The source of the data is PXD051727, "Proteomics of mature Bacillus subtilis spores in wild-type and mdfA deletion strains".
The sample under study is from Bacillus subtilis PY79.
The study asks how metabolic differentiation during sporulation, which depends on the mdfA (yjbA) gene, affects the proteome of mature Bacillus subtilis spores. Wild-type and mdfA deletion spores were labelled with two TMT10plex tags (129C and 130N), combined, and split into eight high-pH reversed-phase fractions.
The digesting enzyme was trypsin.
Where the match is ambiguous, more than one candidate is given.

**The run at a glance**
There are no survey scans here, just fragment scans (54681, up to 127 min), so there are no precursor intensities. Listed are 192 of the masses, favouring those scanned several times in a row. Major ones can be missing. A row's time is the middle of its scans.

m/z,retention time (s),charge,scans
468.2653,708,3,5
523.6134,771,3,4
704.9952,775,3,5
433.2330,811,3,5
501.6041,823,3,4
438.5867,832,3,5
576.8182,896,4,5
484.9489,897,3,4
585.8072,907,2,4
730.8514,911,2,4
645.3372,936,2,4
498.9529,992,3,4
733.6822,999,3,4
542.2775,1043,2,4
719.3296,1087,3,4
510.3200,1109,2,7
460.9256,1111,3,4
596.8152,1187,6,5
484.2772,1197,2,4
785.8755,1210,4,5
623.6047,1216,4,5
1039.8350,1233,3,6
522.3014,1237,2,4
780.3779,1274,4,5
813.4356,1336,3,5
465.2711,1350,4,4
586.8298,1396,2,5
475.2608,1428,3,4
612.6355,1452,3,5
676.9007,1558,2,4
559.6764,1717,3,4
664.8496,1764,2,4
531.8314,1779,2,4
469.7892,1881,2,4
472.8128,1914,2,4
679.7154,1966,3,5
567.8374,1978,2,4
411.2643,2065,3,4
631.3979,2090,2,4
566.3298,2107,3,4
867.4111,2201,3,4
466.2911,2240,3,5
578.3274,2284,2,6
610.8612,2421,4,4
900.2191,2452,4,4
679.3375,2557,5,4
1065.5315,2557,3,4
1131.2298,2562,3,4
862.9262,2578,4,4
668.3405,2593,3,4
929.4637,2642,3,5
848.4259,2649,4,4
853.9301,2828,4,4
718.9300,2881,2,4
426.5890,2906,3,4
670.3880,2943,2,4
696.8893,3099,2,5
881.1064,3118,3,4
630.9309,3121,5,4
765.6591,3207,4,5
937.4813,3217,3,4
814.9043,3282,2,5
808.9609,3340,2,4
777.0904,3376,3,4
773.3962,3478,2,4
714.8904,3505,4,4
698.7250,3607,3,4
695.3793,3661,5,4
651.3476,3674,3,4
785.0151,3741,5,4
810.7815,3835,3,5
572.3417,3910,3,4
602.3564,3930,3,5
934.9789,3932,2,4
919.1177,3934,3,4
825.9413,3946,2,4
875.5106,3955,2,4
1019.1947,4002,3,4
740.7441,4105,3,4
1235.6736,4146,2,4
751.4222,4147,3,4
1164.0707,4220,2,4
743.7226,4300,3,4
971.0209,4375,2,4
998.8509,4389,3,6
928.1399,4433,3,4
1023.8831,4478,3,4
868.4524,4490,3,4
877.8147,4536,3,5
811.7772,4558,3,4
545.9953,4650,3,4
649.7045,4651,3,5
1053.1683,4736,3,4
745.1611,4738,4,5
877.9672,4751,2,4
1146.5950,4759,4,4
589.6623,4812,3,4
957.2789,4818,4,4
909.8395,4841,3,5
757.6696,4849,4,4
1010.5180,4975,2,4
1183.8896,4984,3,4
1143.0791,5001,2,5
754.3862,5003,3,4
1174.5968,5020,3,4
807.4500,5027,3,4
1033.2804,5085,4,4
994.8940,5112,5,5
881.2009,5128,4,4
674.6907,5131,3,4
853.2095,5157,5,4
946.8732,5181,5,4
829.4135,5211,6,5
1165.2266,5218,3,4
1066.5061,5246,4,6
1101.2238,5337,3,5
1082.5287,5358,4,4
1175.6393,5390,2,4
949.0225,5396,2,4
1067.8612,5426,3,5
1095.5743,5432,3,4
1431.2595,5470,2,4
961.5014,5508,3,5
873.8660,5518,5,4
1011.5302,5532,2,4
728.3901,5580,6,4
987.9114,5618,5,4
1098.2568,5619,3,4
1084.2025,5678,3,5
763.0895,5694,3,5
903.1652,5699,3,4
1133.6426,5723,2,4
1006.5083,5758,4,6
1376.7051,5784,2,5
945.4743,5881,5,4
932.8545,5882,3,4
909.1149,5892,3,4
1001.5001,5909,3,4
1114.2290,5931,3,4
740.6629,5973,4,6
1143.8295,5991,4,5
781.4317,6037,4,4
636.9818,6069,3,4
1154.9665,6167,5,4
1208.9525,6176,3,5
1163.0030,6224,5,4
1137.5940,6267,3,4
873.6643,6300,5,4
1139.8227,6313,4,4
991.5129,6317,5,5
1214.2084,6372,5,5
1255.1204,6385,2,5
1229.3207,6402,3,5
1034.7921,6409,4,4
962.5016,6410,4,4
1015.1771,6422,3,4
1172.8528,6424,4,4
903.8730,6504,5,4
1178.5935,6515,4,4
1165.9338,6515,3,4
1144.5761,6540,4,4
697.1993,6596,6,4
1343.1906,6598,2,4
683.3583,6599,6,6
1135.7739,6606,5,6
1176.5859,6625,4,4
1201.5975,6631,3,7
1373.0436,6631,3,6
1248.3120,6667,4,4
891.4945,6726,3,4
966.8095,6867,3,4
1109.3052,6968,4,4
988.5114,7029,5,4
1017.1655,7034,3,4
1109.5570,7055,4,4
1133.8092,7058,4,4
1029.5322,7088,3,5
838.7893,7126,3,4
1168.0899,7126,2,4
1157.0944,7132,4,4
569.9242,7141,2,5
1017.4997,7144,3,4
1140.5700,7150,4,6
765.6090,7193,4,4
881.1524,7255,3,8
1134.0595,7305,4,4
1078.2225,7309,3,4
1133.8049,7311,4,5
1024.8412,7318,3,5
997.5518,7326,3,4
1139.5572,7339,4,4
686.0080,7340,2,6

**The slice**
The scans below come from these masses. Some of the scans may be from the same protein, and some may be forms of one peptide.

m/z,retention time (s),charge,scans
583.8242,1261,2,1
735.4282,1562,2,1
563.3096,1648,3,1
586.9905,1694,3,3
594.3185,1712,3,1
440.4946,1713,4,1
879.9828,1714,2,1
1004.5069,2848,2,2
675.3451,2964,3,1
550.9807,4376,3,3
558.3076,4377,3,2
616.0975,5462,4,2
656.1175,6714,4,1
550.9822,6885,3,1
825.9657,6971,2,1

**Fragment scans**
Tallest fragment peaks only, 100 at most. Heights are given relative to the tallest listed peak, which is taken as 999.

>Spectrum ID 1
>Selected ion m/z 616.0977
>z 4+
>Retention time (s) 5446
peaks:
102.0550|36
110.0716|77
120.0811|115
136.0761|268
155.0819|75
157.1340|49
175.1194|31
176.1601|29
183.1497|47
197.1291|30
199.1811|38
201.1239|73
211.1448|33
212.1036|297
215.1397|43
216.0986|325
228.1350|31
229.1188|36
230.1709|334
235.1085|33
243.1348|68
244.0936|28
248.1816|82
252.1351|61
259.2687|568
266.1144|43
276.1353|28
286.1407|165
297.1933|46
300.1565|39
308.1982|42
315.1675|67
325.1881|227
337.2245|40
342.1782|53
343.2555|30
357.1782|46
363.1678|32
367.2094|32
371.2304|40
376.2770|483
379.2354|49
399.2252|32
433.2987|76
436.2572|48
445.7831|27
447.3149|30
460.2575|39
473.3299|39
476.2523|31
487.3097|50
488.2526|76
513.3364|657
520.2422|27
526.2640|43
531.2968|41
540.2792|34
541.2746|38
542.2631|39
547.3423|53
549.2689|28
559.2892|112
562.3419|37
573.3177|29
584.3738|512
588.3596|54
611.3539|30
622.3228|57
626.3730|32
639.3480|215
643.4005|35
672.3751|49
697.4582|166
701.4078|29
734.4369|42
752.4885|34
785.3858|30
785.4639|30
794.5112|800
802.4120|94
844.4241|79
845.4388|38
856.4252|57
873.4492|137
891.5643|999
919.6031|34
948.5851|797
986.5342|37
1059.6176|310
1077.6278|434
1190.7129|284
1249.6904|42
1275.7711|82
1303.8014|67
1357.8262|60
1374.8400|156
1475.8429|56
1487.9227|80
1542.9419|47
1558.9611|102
Ions assigned: y(1) = 376.2770, y(2) = 513.3364, y(3) = 584.3738, y(4) = 697.4582, y(5) = 794.5112, y(6) = 891.5643, y(7) = 948.5851, y(8) = 1077.6278, y(9) = 1190.7129, y(10) = 1303.8014, y(12) = 1475.8429, b(2) = 216.0986, b(3) = 315.1675, b(5) = 526.2640, b(6) = 639.3480, b(7) = 802.4120, b(8) = 873.4492, b(9) = 986.5342, y(8)-H2O = 1059.6176, y(10)-H2O^2+ = 643.4005, y(11)-NH3^2+ = 701.4078, b(6)-NH3 = 622.3228, b(7)-NH3 = 785.3858, b(8)-NH3 = 856.4252, a(6) = 611.3539, internal GP = 155.0819, internal PL-CO = 183.1497, internal VP = 197.1291, internal DI-CO = 201.1239, internal PL = 211.1448, internal PN = 212.1036, internal IE-CO = 215.1397, internal NI = 228.1350, internal DI = 229.1188, internal YA = 235.1085, internal IE = 243.1348, internal GPP = 252.1351, internal IGD = 286.1407, internal IEG = 300.1565, internal PPL = 308.1982, internal PNI = 325.1881, internal AIGD = 357.1782, internal PPLA = 379.2354, internal IGDI = 399.2252, internal PNIY = 488.2526, internal PNIYA = 559.2892, internal PNIYAI = 672.3751, imm. E = 102.0550, imm. H = 110.0716, imm. Y = 136.0761, tag ion = 230.1709
Match: TNVPNIYAIGDIIEGPPLAHK(tmt)
Estimated probability: 99%
Not ruled out: none
From: Dihydrolipoyl dehydrogenase (pdhD, P21880)

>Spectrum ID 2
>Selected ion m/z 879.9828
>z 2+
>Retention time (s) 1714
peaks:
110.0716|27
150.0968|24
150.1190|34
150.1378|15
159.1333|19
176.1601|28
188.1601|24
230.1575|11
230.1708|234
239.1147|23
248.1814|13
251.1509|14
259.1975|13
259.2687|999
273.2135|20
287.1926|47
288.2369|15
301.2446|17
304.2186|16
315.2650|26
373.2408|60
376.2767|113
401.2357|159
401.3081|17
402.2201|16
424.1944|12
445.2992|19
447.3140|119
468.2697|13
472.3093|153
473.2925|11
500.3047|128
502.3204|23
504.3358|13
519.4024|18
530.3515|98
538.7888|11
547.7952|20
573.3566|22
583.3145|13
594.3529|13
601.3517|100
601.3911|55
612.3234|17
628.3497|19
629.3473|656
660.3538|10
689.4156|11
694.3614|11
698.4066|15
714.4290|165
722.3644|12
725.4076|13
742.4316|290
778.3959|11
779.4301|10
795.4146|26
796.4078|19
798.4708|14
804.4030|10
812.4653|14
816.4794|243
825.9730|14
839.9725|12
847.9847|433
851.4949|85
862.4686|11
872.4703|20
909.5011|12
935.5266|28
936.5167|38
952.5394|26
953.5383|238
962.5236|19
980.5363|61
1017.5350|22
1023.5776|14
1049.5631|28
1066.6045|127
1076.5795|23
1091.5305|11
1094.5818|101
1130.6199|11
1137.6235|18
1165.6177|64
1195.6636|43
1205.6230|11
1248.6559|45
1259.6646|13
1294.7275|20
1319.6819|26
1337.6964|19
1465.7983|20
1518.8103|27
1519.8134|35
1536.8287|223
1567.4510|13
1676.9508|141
Ions assigned: y(1) = 376.2767, y(2) = 447.3140, y(3) = 594.3529, y(5) = 779.4301, y(7) = 1017.5350, y(8) = 1130.6199, y(9) = 1259.6646, b(1) = 287.1926, b(2) = 401.2357, b(3) = 500.3047, b(4) = 629.3473, b(5) = 742.4316, b(7) = 980.5363, b(8) = 1094.5818, b(8)^2+ = 547.7952, b(9) = 1165.6177, b(9)^2+ = 583.3145, y(3)-CH4SO = 530.3515, y(4)-CH4SO = 601.3911, y(6)-CH4SO = 816.4794, y(7)-CH4SO = 953.5383, y(9)-CH4SO = 1195.6636, y(10)-CH4SO = 1294.7275, b(4)-NH3 = 612.3234, b(5)-NH3 = 725.4076, b(6)-NH3 = 862.4686, b(7)-H2O = 962.5236, b(8)-H2O = 1076.5795, b(8)-H2O^2+ = 538.7888, b(10)-CH4SO = 1248.6559, a(1) = 259.1975, a(2) = 373.2408, a(3) = 472.3093, a(4) = 601.3517, a(7) = 952.5394, a(9) = 1137.6235, precursor-CH4SO^2+ = 847.9847, internal HTNA = 424.1944, imm. H = 110.0716, tag ion = 230.1708
Match: (tmt)-GNVEIHTNAM(ox)AK(tmt)
Estimated probability: 99%
Not ruled out: none
From: Dihydrolipoyl dehydrogenase (pdhD, P21880)

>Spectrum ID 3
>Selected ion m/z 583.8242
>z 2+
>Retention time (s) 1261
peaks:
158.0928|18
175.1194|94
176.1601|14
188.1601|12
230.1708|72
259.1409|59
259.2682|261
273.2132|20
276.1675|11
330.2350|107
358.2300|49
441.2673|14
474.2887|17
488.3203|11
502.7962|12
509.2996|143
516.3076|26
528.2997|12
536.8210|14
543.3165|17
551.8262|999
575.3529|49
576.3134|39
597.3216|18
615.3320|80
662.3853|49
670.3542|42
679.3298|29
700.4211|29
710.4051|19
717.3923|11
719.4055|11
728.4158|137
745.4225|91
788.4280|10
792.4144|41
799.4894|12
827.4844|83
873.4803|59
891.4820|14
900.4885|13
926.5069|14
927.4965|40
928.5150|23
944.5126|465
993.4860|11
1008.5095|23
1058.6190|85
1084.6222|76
Ions assigned: y(1) = 175.1194, y(2) = 276.1675, y(4) = 488.3203, y(5) = 575.3529, y(6) = 662.3853, b(1) = 358.2300, b(4) = 679.3298, b(5) = 792.4144, b(6) = 891.4820, y(1)-NH3 = 158.0928, y(2)-NH3 = 259.1409, y(7)-CH4SO = 745.4225, b(2)-CH4SO = 441.2673, b(3)-CH4SO = 528.2997, b(4)-CH4SO = 615.3320, b(5)-CH4SO = 728.4158, b(6)-CH4SO = 827.4844, b(6)-H2O = 873.4803, a(1) = 330.2350, precursor-CH4SO^2+ = 551.8262, tag ion = 230.1708
Match: (tmt)-QM(ox)SSLVTR
Estimated probability: 99%
Not ruled out: none
From: Dihydrolipoyl dehydrogenase (pdhD, P21880)

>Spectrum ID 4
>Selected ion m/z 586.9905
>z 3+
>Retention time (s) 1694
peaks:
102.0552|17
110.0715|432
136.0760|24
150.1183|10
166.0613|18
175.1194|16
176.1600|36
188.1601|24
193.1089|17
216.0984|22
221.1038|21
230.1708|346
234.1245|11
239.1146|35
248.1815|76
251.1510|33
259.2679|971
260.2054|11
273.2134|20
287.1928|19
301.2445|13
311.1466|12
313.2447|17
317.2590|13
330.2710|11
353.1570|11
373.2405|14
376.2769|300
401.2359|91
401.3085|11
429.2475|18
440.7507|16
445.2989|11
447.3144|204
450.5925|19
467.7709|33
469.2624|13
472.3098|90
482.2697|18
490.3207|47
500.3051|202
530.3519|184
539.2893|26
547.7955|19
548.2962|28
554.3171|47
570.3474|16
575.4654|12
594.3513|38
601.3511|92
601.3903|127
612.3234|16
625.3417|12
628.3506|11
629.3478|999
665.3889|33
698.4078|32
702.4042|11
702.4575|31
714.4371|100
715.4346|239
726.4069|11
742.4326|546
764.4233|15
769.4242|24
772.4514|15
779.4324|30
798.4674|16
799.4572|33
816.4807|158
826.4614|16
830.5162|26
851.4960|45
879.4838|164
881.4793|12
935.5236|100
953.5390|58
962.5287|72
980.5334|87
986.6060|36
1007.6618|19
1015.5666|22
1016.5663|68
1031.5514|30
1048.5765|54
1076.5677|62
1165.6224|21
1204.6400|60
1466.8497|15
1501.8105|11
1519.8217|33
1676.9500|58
Same neutral mass as scan 2, in a different charge state and at about the same time. Recurring here: that scan's b(5), b(7), b(8)^2+, b(9), y(1), y(2), y(3) and y(5).
Ions assigned: y(1) = 376.2769, y(2) = 447.3144, y(3) = 594.3513, y(4) = 665.3889, y(5) = 779.4324, b(1) = 287.1928, b(2) = 401.2359, b(3) = 500.3051, b(4) = 629.3478, b(5) = 742.4326, b(6) = 879.4838, b(7) = 980.5334, b(8)^2+ = 547.7955, b(9) = 1165.6224, y(3)-CH4SO = 530.3519, y(4)-CH4SO = 601.3903, y(5)-CH4SO = 715.4346, y(6)-CH4SO = 816.4807, y(7)-CH4SO = 953.5390, b(4)-NH3 = 612.3234, b(7)-H2O = 962.5287, b(8)-H2O = 1076.5677, a(2) = 373.2405, a(3) = 472.3098, a(4) = 601.3511, a(5) = 714.4371, a(6) = 851.4960, internal TN = 216.0984, internal HT-H2O = 221.1038, internal HT = 239.1146, internal IH = 251.1510, internal HTN = 353.1570, imm. E = 102.0552, imm. H = 110.0715, tag ion = 230.1708
Match: (tmt)-GNVEIHTNAM(ox)AK(tmt)
Estimated probability: 99%
Not ruled out: none
From: Dihydrolipoyl dehydrogenase (pdhD, P21880)

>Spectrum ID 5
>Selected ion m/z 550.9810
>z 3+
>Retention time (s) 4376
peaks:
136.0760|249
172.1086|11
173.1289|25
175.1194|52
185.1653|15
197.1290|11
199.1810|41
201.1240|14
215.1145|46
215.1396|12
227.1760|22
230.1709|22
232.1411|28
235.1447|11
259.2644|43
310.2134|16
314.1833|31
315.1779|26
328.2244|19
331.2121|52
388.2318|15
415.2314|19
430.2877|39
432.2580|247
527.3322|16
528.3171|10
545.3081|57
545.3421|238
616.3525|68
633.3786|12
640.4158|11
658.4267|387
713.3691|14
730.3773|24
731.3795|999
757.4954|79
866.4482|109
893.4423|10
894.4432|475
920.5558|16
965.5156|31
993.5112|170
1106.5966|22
Ions assigned: y(1) = 175.1194, y(2) = 232.1411, y(4) = 432.2580, y(5) = 545.3421, y(6) = 658.4267, y(7) = 757.4954, y(8) = 920.5558, b(2) = 430.2877, b(4) = 616.3525, b(5) = 731.3795, b(6) = 894.4432, b(7) = 993.5112, b(8) = 1106.5966, y(2)-NH3 = 215.1145, y(3)-NH3 = 314.1833, y(4)-NH3 = 415.2314, y(5)-H2O = 527.3322, y(5)-NH3 = 528.3171, y(6)-H2O = 640.4158, b(5)-H2O = 713.3691, a(6) = 866.4482, a(7) = 965.5156, internal TV-CO = 173.1289, internal IT-H2O = 197.1290, internal LI-CO = 199.1810, internal TV = 201.1240, internal IT = 215.1396, internal LI = 227.1760, internal LIT-H2O = 310.2134, internal LIT = 328.2244, imm. Y = 136.0760, tag ion = 230.1709
Match: (tmt)-TVDADYVLITVGR
Estimated probability: 99%
Not ruled out: none
From: Dihydrolipoyl dehydrogenase (pdhD, P21880)

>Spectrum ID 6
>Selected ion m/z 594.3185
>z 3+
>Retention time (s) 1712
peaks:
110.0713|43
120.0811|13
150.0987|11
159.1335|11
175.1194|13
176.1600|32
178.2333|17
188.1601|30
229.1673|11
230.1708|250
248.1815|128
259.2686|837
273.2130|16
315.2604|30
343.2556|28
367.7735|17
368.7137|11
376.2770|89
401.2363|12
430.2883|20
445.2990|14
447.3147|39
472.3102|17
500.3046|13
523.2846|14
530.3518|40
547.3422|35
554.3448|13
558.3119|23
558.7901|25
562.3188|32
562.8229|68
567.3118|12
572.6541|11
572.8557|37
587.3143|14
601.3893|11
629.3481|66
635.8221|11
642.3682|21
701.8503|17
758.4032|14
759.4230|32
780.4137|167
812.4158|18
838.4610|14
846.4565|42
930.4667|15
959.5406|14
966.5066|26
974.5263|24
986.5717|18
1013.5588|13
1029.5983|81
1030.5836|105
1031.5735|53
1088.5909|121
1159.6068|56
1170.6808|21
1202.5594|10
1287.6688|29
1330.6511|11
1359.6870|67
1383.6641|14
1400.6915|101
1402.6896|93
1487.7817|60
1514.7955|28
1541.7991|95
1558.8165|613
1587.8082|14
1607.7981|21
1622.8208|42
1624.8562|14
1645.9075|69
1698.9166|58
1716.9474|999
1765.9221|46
Ions assigned: y(1) = 376.2770, y(2) = 447.3147, b(2) = 401.2363, b(3) = 500.3046, b(8)^2+ = 558.7901, y(2)-NH3 = 430.2883, y(3)-CH4SO = 530.3518, y(4)-CH4SO = 601.3893, a(3) = 472.3102, imm. H = 110.0713, tag ion = 230.1708
Match: (tmt)-GNVEIHTNAM(ox)AK(tmt), carrying a sodium ion in place of a proton (+21.982 Da) at an undetermined site
Estimated probability: 25%
Not ruled out: none
From: Dihydrolipoyl dehydrogenase (pdhD, P21880), if the peptide is right

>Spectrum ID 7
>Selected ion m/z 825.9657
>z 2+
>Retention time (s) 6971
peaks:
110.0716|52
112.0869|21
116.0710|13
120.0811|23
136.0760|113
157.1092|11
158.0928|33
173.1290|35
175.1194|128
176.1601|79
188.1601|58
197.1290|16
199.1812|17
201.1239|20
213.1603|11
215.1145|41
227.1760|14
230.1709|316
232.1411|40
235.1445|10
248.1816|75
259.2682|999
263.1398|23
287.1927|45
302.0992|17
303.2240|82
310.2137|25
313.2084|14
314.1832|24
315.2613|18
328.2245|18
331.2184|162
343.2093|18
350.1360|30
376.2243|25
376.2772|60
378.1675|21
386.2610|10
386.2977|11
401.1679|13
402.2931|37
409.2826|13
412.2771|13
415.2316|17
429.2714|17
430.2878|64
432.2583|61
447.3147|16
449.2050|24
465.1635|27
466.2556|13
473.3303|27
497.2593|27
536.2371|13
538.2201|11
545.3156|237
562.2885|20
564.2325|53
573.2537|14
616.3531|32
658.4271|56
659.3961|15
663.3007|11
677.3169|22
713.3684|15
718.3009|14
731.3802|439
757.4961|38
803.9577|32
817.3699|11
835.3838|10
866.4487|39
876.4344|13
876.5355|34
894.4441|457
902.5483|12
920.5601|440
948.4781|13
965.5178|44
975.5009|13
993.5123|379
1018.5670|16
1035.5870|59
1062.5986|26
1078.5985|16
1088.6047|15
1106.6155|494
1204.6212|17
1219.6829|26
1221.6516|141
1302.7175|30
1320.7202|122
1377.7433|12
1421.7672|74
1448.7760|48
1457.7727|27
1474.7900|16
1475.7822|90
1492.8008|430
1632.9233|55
The same neutral mass as scan 5, in a different charge state, but 43 min later. Shared peaks include scan 5's b(6), b(7), y(1), y(2), y(4), y(6), y(7) and y(8).
Ions assigned: y(1) = 175.1194, y(2) = 232.1411, y(4) = 432.2583, y(6) = 658.4271, y(7) = 757.4961, y(8) = 920.5601, y(9) = 1035.5870, y(10) = 1106.6155, y(11) = 1221.6516, b(1) = 331.2184, b(2) = 430.2878, b(3) = 545.3156, b(4) = 616.3531, b(5) = 731.3802, b(6) = 894.4441, b(7) = 993.5123, b(9) = 1219.6829, b(10) = 1320.7202, y(1)-H2O = 157.1092, y(1)-NH3 = 158.0928, y(2)-NH3 = 215.1145, y(3)-NH3 = 314.1832, y(4)-NH3 = 415.2316, y(8)-H2O = 902.5483, y(9)-NH3 = 1018.5670, y(10)-H2O = 1088.6047, y(11)-NH3 = 1204.6212, b(2)-H2O = 412.2771, b(5)-H2O = 713.3684, b(6)-H2O = 876.4344, b(7)-H2O = 975.5009, b(10)-H2O = 1302.7175, a(1) = 303.2240, a(2) = 402.2931, a(6) = 866.4487, a(7) = 965.5178, internal TV-CO = 173.1290, internal LI-CO = 199.1812, internal TV = 201.1239, internal VL = 213.1603, internal LI = 227.1760, internal YV-CO = 235.1445, internal YV = 263.1398, internal DAD = 302.0992, internal LIT-H2O = 310.2137, internal LIT = 328.2245, internal ADY = 350.1360, internal YVL = 376.2243, internal DYV = 378.1675, internal VDAD = 401.1679, internal ADYV = 449.2050, internal DADY = 465.1635, imm. R-NH3 = 112.0869, imm. Y = 136.0760, tag ion = 230.1709
Match: (tmt)-TVDADYVLITVGR
Estimated probability: 99%
Not ruled out: none
From: Dihydrolipoyl dehydrogenase (pdhD, P21880)

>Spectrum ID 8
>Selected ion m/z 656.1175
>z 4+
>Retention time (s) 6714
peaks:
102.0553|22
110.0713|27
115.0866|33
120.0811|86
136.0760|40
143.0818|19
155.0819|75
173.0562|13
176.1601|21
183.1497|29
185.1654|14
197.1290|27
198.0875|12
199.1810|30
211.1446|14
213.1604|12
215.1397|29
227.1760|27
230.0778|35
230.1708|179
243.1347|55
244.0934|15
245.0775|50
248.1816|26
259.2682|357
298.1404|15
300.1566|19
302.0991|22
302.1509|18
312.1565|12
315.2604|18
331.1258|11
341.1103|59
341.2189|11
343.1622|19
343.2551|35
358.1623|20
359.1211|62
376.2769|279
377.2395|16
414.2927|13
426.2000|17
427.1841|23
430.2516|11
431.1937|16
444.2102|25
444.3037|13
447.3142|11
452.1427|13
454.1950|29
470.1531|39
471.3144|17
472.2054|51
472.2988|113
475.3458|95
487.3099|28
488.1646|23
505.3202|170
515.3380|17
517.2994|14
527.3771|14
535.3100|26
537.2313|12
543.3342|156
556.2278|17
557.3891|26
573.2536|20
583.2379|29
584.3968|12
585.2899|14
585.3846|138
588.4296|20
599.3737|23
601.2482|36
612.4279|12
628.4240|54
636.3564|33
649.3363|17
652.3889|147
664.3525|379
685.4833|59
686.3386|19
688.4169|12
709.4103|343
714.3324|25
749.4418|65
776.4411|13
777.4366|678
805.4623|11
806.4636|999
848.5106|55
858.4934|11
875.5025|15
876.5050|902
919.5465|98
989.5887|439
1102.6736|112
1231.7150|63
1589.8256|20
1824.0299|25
Ions assigned: y(1) = 376.2769, y(2) = 505.3202, y(3) = 652.3889, y(4) = 709.4103, y(5) = 806.4636, y(6) = 919.5465, b(1) = 377.2395, b(3) = 535.3100, b(4) = 664.3525, b(5) = 777.4366, b(6) = 876.5050, b(7) = 989.5887, b(8) = 1102.6736, b(9) = 1231.7150, b(13) = 1589.8256, y(2)-H2O = 487.3099, b(3)-H2O = 517.2994, b(6)-H2O = 858.4934, a(4) = 636.3564, a(5) = 749.4418, a(6) = 848.5106, internal PG = 155.0819, internal GD = 173.0562, internal LP-CO = 183.1497, internal LV-CO = 185.1654, internal IL-CO = 199.1810, internal LP = 211.1446, internal LV = 213.1604, internal EL-CO = 215.1397, internal IL = 227.1760, internal GGD = 230.0778, internal EL = 243.1347, internal EGG = 244.0934, internal DE = 245.0775, internal LEG = 300.1566, internal GDE = 302.0991, internal PGF = 302.1509, internal DEI = 358.1623, internal EGGD = 359.1211, internal PGFE = 431.1937, imm. E = 102.0553, imm. F = 120.0811, tag ion = 230.1708
Match: (tmt)-FGTELVILEGGDEILPGFEK(tmt)
Estimated probability: 99%
Not ruled out: none
From: Dihydrolipoyl dehydrogenase (pdhD, P21880)

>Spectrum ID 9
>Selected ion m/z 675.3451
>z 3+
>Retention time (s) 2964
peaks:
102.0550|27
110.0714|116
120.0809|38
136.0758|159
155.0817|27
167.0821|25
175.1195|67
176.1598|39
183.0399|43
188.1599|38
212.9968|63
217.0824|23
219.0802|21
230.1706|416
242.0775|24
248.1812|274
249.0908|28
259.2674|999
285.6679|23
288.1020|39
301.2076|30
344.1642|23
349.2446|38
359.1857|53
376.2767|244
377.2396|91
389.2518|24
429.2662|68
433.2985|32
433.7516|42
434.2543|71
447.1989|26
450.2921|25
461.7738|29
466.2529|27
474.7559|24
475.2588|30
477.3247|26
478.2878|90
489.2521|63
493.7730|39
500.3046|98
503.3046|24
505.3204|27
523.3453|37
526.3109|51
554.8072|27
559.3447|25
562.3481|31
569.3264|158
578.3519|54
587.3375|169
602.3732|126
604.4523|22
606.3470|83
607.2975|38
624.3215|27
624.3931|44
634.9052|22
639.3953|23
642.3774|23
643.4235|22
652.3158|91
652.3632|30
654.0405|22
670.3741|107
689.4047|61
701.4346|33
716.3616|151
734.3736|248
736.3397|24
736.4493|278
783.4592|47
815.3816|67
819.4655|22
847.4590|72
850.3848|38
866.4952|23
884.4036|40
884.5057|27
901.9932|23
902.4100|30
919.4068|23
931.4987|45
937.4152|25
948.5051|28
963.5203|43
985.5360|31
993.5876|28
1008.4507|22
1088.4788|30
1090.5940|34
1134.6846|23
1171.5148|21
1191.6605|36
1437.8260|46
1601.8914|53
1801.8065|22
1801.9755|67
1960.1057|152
Ions assigned: y(1) = 376.2767, y(2) = 523.3453, y(3) = 624.3931, b(3) = 607.2975, b(4) = 736.3397, b(5) = 850.3848, b(6) = 937.4152, b(7) = 1008.4507, b(6)-H2O = 919.4068, imm. E = 102.0550, imm. F = 120.0809, imm. Y = 136.0758, tag ion = 230.1706
Match: (tmt)-VM(diox)DENSAQTYTFK(tmt)
Estimated probability: 40%
Not ruled out: none
From: Dihydrolipoyl dehydrogenase (pdhD, P21880), if the peptide is right

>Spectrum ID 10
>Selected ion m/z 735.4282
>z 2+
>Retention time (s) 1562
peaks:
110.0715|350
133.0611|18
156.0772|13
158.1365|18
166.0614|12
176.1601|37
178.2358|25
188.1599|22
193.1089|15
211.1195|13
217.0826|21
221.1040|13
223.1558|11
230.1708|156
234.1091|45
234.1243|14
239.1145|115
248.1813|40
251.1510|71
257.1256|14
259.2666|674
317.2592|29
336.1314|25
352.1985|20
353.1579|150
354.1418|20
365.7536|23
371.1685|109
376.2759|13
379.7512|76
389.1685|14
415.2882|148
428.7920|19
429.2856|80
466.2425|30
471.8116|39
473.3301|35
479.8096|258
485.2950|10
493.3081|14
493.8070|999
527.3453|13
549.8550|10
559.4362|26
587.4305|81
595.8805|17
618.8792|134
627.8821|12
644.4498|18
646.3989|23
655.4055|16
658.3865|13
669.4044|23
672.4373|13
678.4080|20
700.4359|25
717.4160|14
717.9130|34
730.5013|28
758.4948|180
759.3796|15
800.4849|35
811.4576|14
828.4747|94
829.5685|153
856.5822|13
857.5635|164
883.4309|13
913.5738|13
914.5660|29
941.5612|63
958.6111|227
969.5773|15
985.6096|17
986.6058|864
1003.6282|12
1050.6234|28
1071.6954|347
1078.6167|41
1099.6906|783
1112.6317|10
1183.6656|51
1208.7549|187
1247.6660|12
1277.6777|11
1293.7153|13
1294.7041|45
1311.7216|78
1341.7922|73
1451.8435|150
Ions assigned: y(1) = 133.0611, y(2) = 234.1091, y(3) = 371.1685, y(8) = 883.4309, b(1) = 587.4305, b(2) = 644.4498, b(3) = 758.4948, b(4) = 857.5635, b(4)^2+ = 429.2856, b(5) = 986.6058, b(5)^2+ = 493.8070, b(6) = 1099.6906, b(7)^2+ = 618.8792, b(8)^2+ = 669.4044, y(2)-NH3 = 217.0826, y(3)-H2O = 353.1579, y(3)-NH3 = 354.1418, y(4)-H2O = 466.2425, b(5)-NH3 = 969.5773, b(5)-NH3^2+ = 485.2950, a(1) = 559.4362, a(3) = 730.5013, a(4) = 829.5685, a(5) = 958.6111, a(6) = 1071.6954, internal HT-CO = 211.1195, internal HT-H2O = 221.1040, internal IH-CO = 223.1558, internal HT = 239.1145, internal IH = 251.1510, internal IHT = 352.1985, imm. H = 110.0715, tag ion = 230.1708
Match: (tmt)-K(tmt)GNVEIHTN
Estimated probability: 99%
Not ruled out: none
From: Dihydrolipoyl dehydrogenase (pdhD, P21880)

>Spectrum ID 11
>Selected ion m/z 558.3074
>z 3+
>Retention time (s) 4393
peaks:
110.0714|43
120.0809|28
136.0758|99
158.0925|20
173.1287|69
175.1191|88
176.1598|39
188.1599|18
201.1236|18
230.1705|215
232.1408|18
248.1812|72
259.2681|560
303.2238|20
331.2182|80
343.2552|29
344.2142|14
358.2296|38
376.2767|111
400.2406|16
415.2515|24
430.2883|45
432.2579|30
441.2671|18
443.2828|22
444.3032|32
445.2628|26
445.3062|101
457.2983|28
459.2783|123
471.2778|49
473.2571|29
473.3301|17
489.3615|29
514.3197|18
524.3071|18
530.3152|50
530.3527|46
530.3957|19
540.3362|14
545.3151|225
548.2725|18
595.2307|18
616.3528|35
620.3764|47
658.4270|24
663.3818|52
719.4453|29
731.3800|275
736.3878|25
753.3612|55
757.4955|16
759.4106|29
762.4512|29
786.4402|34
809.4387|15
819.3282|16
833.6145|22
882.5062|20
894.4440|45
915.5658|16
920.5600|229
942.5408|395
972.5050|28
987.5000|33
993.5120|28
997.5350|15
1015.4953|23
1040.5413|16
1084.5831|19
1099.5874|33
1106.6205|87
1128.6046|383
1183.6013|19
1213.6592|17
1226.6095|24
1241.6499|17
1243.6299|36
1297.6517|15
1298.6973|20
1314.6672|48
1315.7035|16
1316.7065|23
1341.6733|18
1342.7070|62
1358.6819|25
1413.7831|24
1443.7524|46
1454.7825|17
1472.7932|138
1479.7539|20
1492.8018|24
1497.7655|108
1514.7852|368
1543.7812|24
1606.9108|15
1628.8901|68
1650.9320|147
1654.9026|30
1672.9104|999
Against scan 5, this peptide measures about 21.98 Da heavier. Shared peaks include scan 5's b(2), b(4), y(1), y(2), y(4), y(6), y(7) and y(8). Shifted by that mass: scan 5's b(5) to 753.3612, b(7) to 1015.4953.
Ions assigned: y(1) = 175.1191, y(2) = 232.1408, y(4) = 432.2579, y(6) = 658.4270, y(7) = 757.4955, y(8) = 920.5600, y(10) = 1128.6046, y(11) = 1243.6299, b(1) = 331.2182, b(2) = 430.2883, b(3) = 545.3151, b(4) = 616.3528, b(5) = 753.3612, b(7) = 1015.4953, b(10) = 1342.7070, y(1)-NH3 = 158.0925, y(9)-NH3 = 1040.5413, y(11)-NH3 = 1226.6095, a(1) = 303.2238, a(7) = 987.5000, precursor = 1672.9104, imm. Y = 136.0758, tag ion = 230.1705
Match: (tmt)-TVDADYVLITVGR with a sodium ion in place of a proton (+21.982 Da) (unlocalised)
Estimated probability: 90%
Not ruled out: none
From: Dihydrolipoyl dehydrogenase (pdhD, P21880)

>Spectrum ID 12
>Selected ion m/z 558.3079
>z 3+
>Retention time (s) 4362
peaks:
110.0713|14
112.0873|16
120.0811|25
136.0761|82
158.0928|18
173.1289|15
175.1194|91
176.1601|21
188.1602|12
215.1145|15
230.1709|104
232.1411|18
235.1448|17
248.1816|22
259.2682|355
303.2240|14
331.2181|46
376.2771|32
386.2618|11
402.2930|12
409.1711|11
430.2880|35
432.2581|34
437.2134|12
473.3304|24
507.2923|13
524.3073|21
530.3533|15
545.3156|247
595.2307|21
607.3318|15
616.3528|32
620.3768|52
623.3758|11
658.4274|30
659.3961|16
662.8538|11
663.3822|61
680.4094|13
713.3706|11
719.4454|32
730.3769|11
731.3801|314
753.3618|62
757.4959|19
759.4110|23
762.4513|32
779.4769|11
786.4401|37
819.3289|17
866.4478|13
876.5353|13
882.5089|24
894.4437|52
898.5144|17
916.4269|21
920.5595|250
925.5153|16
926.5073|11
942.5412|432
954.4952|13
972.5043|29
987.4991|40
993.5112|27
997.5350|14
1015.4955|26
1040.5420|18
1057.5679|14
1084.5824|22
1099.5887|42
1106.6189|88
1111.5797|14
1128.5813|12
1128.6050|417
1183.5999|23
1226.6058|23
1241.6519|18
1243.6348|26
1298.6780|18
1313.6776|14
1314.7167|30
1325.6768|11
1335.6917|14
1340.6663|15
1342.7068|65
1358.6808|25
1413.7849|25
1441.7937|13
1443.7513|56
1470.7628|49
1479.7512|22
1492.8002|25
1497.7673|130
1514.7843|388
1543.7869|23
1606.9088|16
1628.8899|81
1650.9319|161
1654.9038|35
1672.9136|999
Same precursor as scan 11. The peaks in common include that scan's y(1), y(2), y(4), y(6), y(7), y(8), y(10) and y(11).
Ions assigned: y(1) = 175.1194, y(2) = 232.1411, y(4) = 432.2581, y(6) = 658.4274, y(7) = 757.4959, y(8) = 920.5595, y(9) = 1057.5679, y(10) = 1128.6050, y(11) = 1243.6348, b(1) = 331.2181, b(2) = 430.2880, b(3) = 545.3156, b(4) = 616.3528, b(5) = 753.3618, b(6) = 916.4269, b(7) = 1015.4955, b(8) = 1128.5813, b(10) = 1342.7068, y(1)-NH3 = 158.0928, y(2)-NH3 = 215.1145, y(9)-NH3 = 1040.5420, y(10)-NH3 = 1111.5797, y(11)-NH3 = 1226.6058, y(12)-NH3 = 1325.6768, y(12)-H2O^2+ = 662.8538, a(1) = 303.2240, a(2) = 402.2930, a(7) = 987.4991, a(10) = 1314.7167, precursor = 1672.9136, imm. R-NH3 = 112.0873, imm. Y = 136.0761, tag ion = 230.1709
Match: (tmt)-TVDADYVLITVGR, carrying a sodium ion in place of a proton (+21.982 Da) at an undetermined site
Estimated probability: 90%
Not ruled out: none
From: Dihydrolipoyl dehydrogenase (pdhD, P21880)

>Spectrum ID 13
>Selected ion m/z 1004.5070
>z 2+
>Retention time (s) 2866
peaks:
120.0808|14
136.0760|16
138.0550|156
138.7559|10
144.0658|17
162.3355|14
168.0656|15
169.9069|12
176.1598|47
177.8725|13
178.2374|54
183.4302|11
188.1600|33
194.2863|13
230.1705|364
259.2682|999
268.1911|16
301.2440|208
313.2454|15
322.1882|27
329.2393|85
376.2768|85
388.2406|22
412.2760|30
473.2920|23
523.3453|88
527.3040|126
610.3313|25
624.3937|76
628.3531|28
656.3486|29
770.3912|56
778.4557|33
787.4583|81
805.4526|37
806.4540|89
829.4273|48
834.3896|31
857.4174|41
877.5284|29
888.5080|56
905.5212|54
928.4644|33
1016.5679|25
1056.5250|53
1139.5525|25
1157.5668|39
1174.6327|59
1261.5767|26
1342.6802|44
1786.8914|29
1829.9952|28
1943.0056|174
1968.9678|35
Ions assigned: y(1) = 376.2768, y(2) = 523.3453, y(3) = 624.3937, y(4) = 787.4583, y(5) = 888.5080, y(6) = 1016.5679, y(8) = 1174.6327, b(1) = 329.2393, b(5) = 834.3896, b(2)-CH4SO = 412.2760, b(3)-CH4SO = 527.3040, b(4)-CH4SO = 656.3486, b(5)-CH4SO = 770.3912, b(6)-CH4SO = 857.4174, b(7)-CH4SO = 928.4644, b(8)-CH4SO = 1056.5250, b(9)-CH4SO = 1157.5668, a(1) = 301.2440, imm. F = 120.0808, imm. Y = 136.0760, tag ion = 230.1705
Match: (tmt)-VM(ox)DENSAQTYTFK(tmt)
Estimated probability: 99%
Not ruled out: none
From: Dihydrolipoyl dehydrogenase (pdhD, P21880)

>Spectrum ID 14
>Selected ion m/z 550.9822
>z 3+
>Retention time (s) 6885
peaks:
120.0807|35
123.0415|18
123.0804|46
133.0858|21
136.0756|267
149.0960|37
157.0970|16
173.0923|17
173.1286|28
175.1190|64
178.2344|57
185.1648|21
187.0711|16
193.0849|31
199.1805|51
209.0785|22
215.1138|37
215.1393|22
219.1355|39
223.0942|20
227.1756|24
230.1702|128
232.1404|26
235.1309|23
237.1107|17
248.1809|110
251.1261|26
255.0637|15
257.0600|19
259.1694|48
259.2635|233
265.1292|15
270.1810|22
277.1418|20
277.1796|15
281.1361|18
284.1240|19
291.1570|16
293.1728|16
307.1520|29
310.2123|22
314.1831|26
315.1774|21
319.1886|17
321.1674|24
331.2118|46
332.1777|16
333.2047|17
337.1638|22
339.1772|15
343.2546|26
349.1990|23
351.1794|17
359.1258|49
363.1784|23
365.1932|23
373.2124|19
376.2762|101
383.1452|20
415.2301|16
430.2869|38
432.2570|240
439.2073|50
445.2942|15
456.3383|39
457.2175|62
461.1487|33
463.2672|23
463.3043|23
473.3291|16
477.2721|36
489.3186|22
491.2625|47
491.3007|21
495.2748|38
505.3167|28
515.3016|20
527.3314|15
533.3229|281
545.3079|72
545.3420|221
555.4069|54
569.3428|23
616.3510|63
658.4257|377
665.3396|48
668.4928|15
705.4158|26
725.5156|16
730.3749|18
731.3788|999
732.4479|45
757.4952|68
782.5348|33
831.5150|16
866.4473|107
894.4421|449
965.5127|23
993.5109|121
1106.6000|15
The same precursor as scan 5, but 42 min later. Shared peaks include scan 5's b(7), b(8), y(1), y(2), y(4), y(5), y(6) and y(7).
Ions assigned: y(1) = 175.1190, y(2) = 232.1404, y(4) = 432.2570, y(5) = 545.3420, y(6) = 658.4257, y(7) = 757.4952, b(2) = 430.2869, b(4) = 616.3510, b(5) = 731.3788, b(6) = 894.4421, b(7) = 993.5109, b(8) = 1106.6000, y(2)-NH3 = 215.1138, y(3)-NH3 = 314.1831, y(4)-NH3 = 415.2301, y(5)-H2O = 527.3314, a(6) = 866.4473, a(7) = 965.5127, internal VG = 157.0970, internal DA = 187.0711, internal LI-CO = 199.1805, internal IT = 215.1393, internal LI = 227.1756, imm. Y = 136.0756, tag ion = 230.1702
Match: (tmt)-TVDADYVLITVGR
Estimated probability: 99%
Not ruled out: none
From: Dihydrolipoyl dehydrogenase (pdhD, P21880)

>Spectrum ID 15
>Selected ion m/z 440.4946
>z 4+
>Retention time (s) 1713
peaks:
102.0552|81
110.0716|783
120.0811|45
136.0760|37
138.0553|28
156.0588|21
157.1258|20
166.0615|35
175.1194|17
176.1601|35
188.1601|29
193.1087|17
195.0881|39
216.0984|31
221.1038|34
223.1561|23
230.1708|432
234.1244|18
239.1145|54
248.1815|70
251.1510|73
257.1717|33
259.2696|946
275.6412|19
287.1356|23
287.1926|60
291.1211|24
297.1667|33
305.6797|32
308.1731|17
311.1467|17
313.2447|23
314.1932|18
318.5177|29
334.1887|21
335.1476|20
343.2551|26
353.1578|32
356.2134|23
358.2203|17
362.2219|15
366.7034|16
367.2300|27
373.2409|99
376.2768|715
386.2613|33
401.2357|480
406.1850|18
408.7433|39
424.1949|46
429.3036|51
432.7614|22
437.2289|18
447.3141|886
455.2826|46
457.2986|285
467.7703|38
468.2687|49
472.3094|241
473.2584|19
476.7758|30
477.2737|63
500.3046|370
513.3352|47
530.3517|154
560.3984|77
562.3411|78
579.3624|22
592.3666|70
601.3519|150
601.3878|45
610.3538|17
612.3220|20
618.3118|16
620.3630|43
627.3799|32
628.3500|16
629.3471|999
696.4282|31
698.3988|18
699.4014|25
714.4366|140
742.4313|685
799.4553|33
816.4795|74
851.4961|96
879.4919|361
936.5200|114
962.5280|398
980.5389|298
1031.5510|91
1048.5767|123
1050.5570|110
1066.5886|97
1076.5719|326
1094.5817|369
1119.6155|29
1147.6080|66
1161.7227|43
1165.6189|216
The same neutral mass as scan 4, in a different charge state and at about the same time. Shared peaks include scan 4's b(3), b(4), b(5), b(6), b(7), b(9), y(1) and y(2).
Ions assigned: y(1) = 376.2768, y(2) = 447.3141, b(1) = 287.1926, b(2) = 401.2357, b(3) = 500.3046, b(4) = 629.3471, b(5) = 742.4313, b(6) = 879.4919, b(7) = 980.5389, b(8) = 1094.5817, b(9) = 1165.6189, y(2)-H2O = 429.3036, y(3)-CH4SO = 530.3517, y(4)-CH4SO = 601.3878, y(6)-CH4SO = 816.4795, b(4)-NH3 = 612.3220, b(7)-H2O = 962.5280, b(8)-H2O = 1076.5719, b(9)-H2O = 1147.6080, a(2) = 373.2409, a(3) = 472.3094, a(4) = 601.3519, a(5) = 714.4366, a(6) = 851.4961, a(8) = 1066.5886, internal TN = 216.0984, internal HT-H2O = 221.1038, internal IH-CO = 223.1561, internal HT = 239.1145, internal IH = 251.1510, internal TNA = 287.1356, internal HTN-H2O = 335.1476, internal HTN = 353.1578, internal HTNA = 424.1949, imm. E = 102.0552, imm. H = 110.0716, tag ion = 230.1708
Match: (tmt)-GNVEIHTNAM(ox)AK(tmt)
Estimated probability: 99%
Not ruled out: none
From: Dihydrolipoyl dehydrogenase (pdhD, P21880)

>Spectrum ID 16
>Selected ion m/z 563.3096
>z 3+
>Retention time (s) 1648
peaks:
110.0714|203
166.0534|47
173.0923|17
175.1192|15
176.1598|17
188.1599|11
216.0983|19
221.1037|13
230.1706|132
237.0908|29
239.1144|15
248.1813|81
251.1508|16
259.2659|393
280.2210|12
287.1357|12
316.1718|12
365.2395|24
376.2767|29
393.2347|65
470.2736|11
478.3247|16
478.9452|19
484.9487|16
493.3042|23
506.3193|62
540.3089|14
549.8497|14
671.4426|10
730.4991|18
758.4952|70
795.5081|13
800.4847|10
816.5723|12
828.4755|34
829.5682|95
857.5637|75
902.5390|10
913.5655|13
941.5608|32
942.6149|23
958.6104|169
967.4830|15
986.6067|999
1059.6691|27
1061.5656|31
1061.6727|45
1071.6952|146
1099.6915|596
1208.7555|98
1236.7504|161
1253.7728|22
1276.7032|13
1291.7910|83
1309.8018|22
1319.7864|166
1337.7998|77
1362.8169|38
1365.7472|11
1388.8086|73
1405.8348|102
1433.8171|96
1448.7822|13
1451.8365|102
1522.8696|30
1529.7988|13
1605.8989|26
Compared with scan 10, the neutral mass is about 218.07 Da heavier. Shared peaks include scan 10's b(3), b(4), b(5) and b(6).
Ions assigned: y(1) = 166.0534, y(2) = 237.0908, b(3) = 758.4952, b(4) = 857.5637, b(5) = 986.6067, b(6) = 1099.6915, b(7) = 1236.7504, b(8) = 1337.7998, b(9) = 1451.8365, b(10) = 1522.8696, y(2)-CH4SO = 173.0923, y(3)-CH4SO = 287.1357, b(8)-H2O = 1319.7864, a(3) = 730.4991, a(4) = 829.5682, a(5) = 958.6104, a(6) = 1071.6952, a(7) = 1208.7555, a(8) = 1309.8018, internal TN = 216.0983, internal HT-H2O = 221.1037, internal HT = 239.1144, internal IH = 251.1508, imm. H = 110.0714, tag ion = 230.1706
Match: (tmt)-K(tmt)GNVEIHTNAM(ox)
Estimated probability: 98%
Not ruled out: none
From: Dihydrolipoyl dehydrogenase (pdhD, P21880)

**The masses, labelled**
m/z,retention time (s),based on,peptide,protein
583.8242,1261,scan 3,(tmt)-QM(ox)SSLVTR,pdhD
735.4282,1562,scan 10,(tmt)-K(tmt)GNVEIHTN,pdhD
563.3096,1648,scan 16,(tmt)-K(tmt)GNVEIHTNAM(ox),pdhD
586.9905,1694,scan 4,(tmt)-GNVEIHTNAM(ox)AK(tmt),pdhD
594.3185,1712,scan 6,"(tmt)-GNVEIHTNAM(ox)AK(tmt) and a sodium ion in place of a proton (+21.982 Da), position not fixed by the fragments (only a guess)","pdhD, if the peptide is right"
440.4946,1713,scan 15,(tmt)-GNVEIHTNAM(ox)AK(tmt),pdhD
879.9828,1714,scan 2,(tmt)-GNVEIHTNAM(ox)AK(tmt),pdhD
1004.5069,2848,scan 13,(tmt)-VM(ox)DENSAQTYTFK(tmt),pdhD
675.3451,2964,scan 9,(tmt)-VM(diox)DENSAQTYTFK(tmt) (only a guess),"pdhD, if the peptide is right"
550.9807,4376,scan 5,(tmt)-TVDADYVLITVGR,pdhD
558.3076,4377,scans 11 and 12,"(tmt)-TVDADYVLITVGR, carrying a sodium ion in place of a proton (+21.982 Da) at an undetermined site",pdhD
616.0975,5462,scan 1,TNVPNIYAIGDIIEGPPLAHK(tmt),pdhD
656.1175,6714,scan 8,(tmt)-FGTELVILEGGDEILPGFEK(tmt),pdhD
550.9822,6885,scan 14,(tmt)-TVDADYVLITVGR,pdhD
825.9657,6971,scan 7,(tmt)-TVDADYVLITVGR,pdhD

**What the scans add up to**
- Scans 1, 2, 3, 4, 5, 7, 8, 10, 11, 12, 13, 14, 15 and 16: 8 peptides of Dihydrolipoyl dehydrogenase (pdhD, P21880). These scans cover residues 129-141, 198-225, 230-242, 263-275 and 305-325 of its 470 residues. Scans 6 and 9 may belong here too.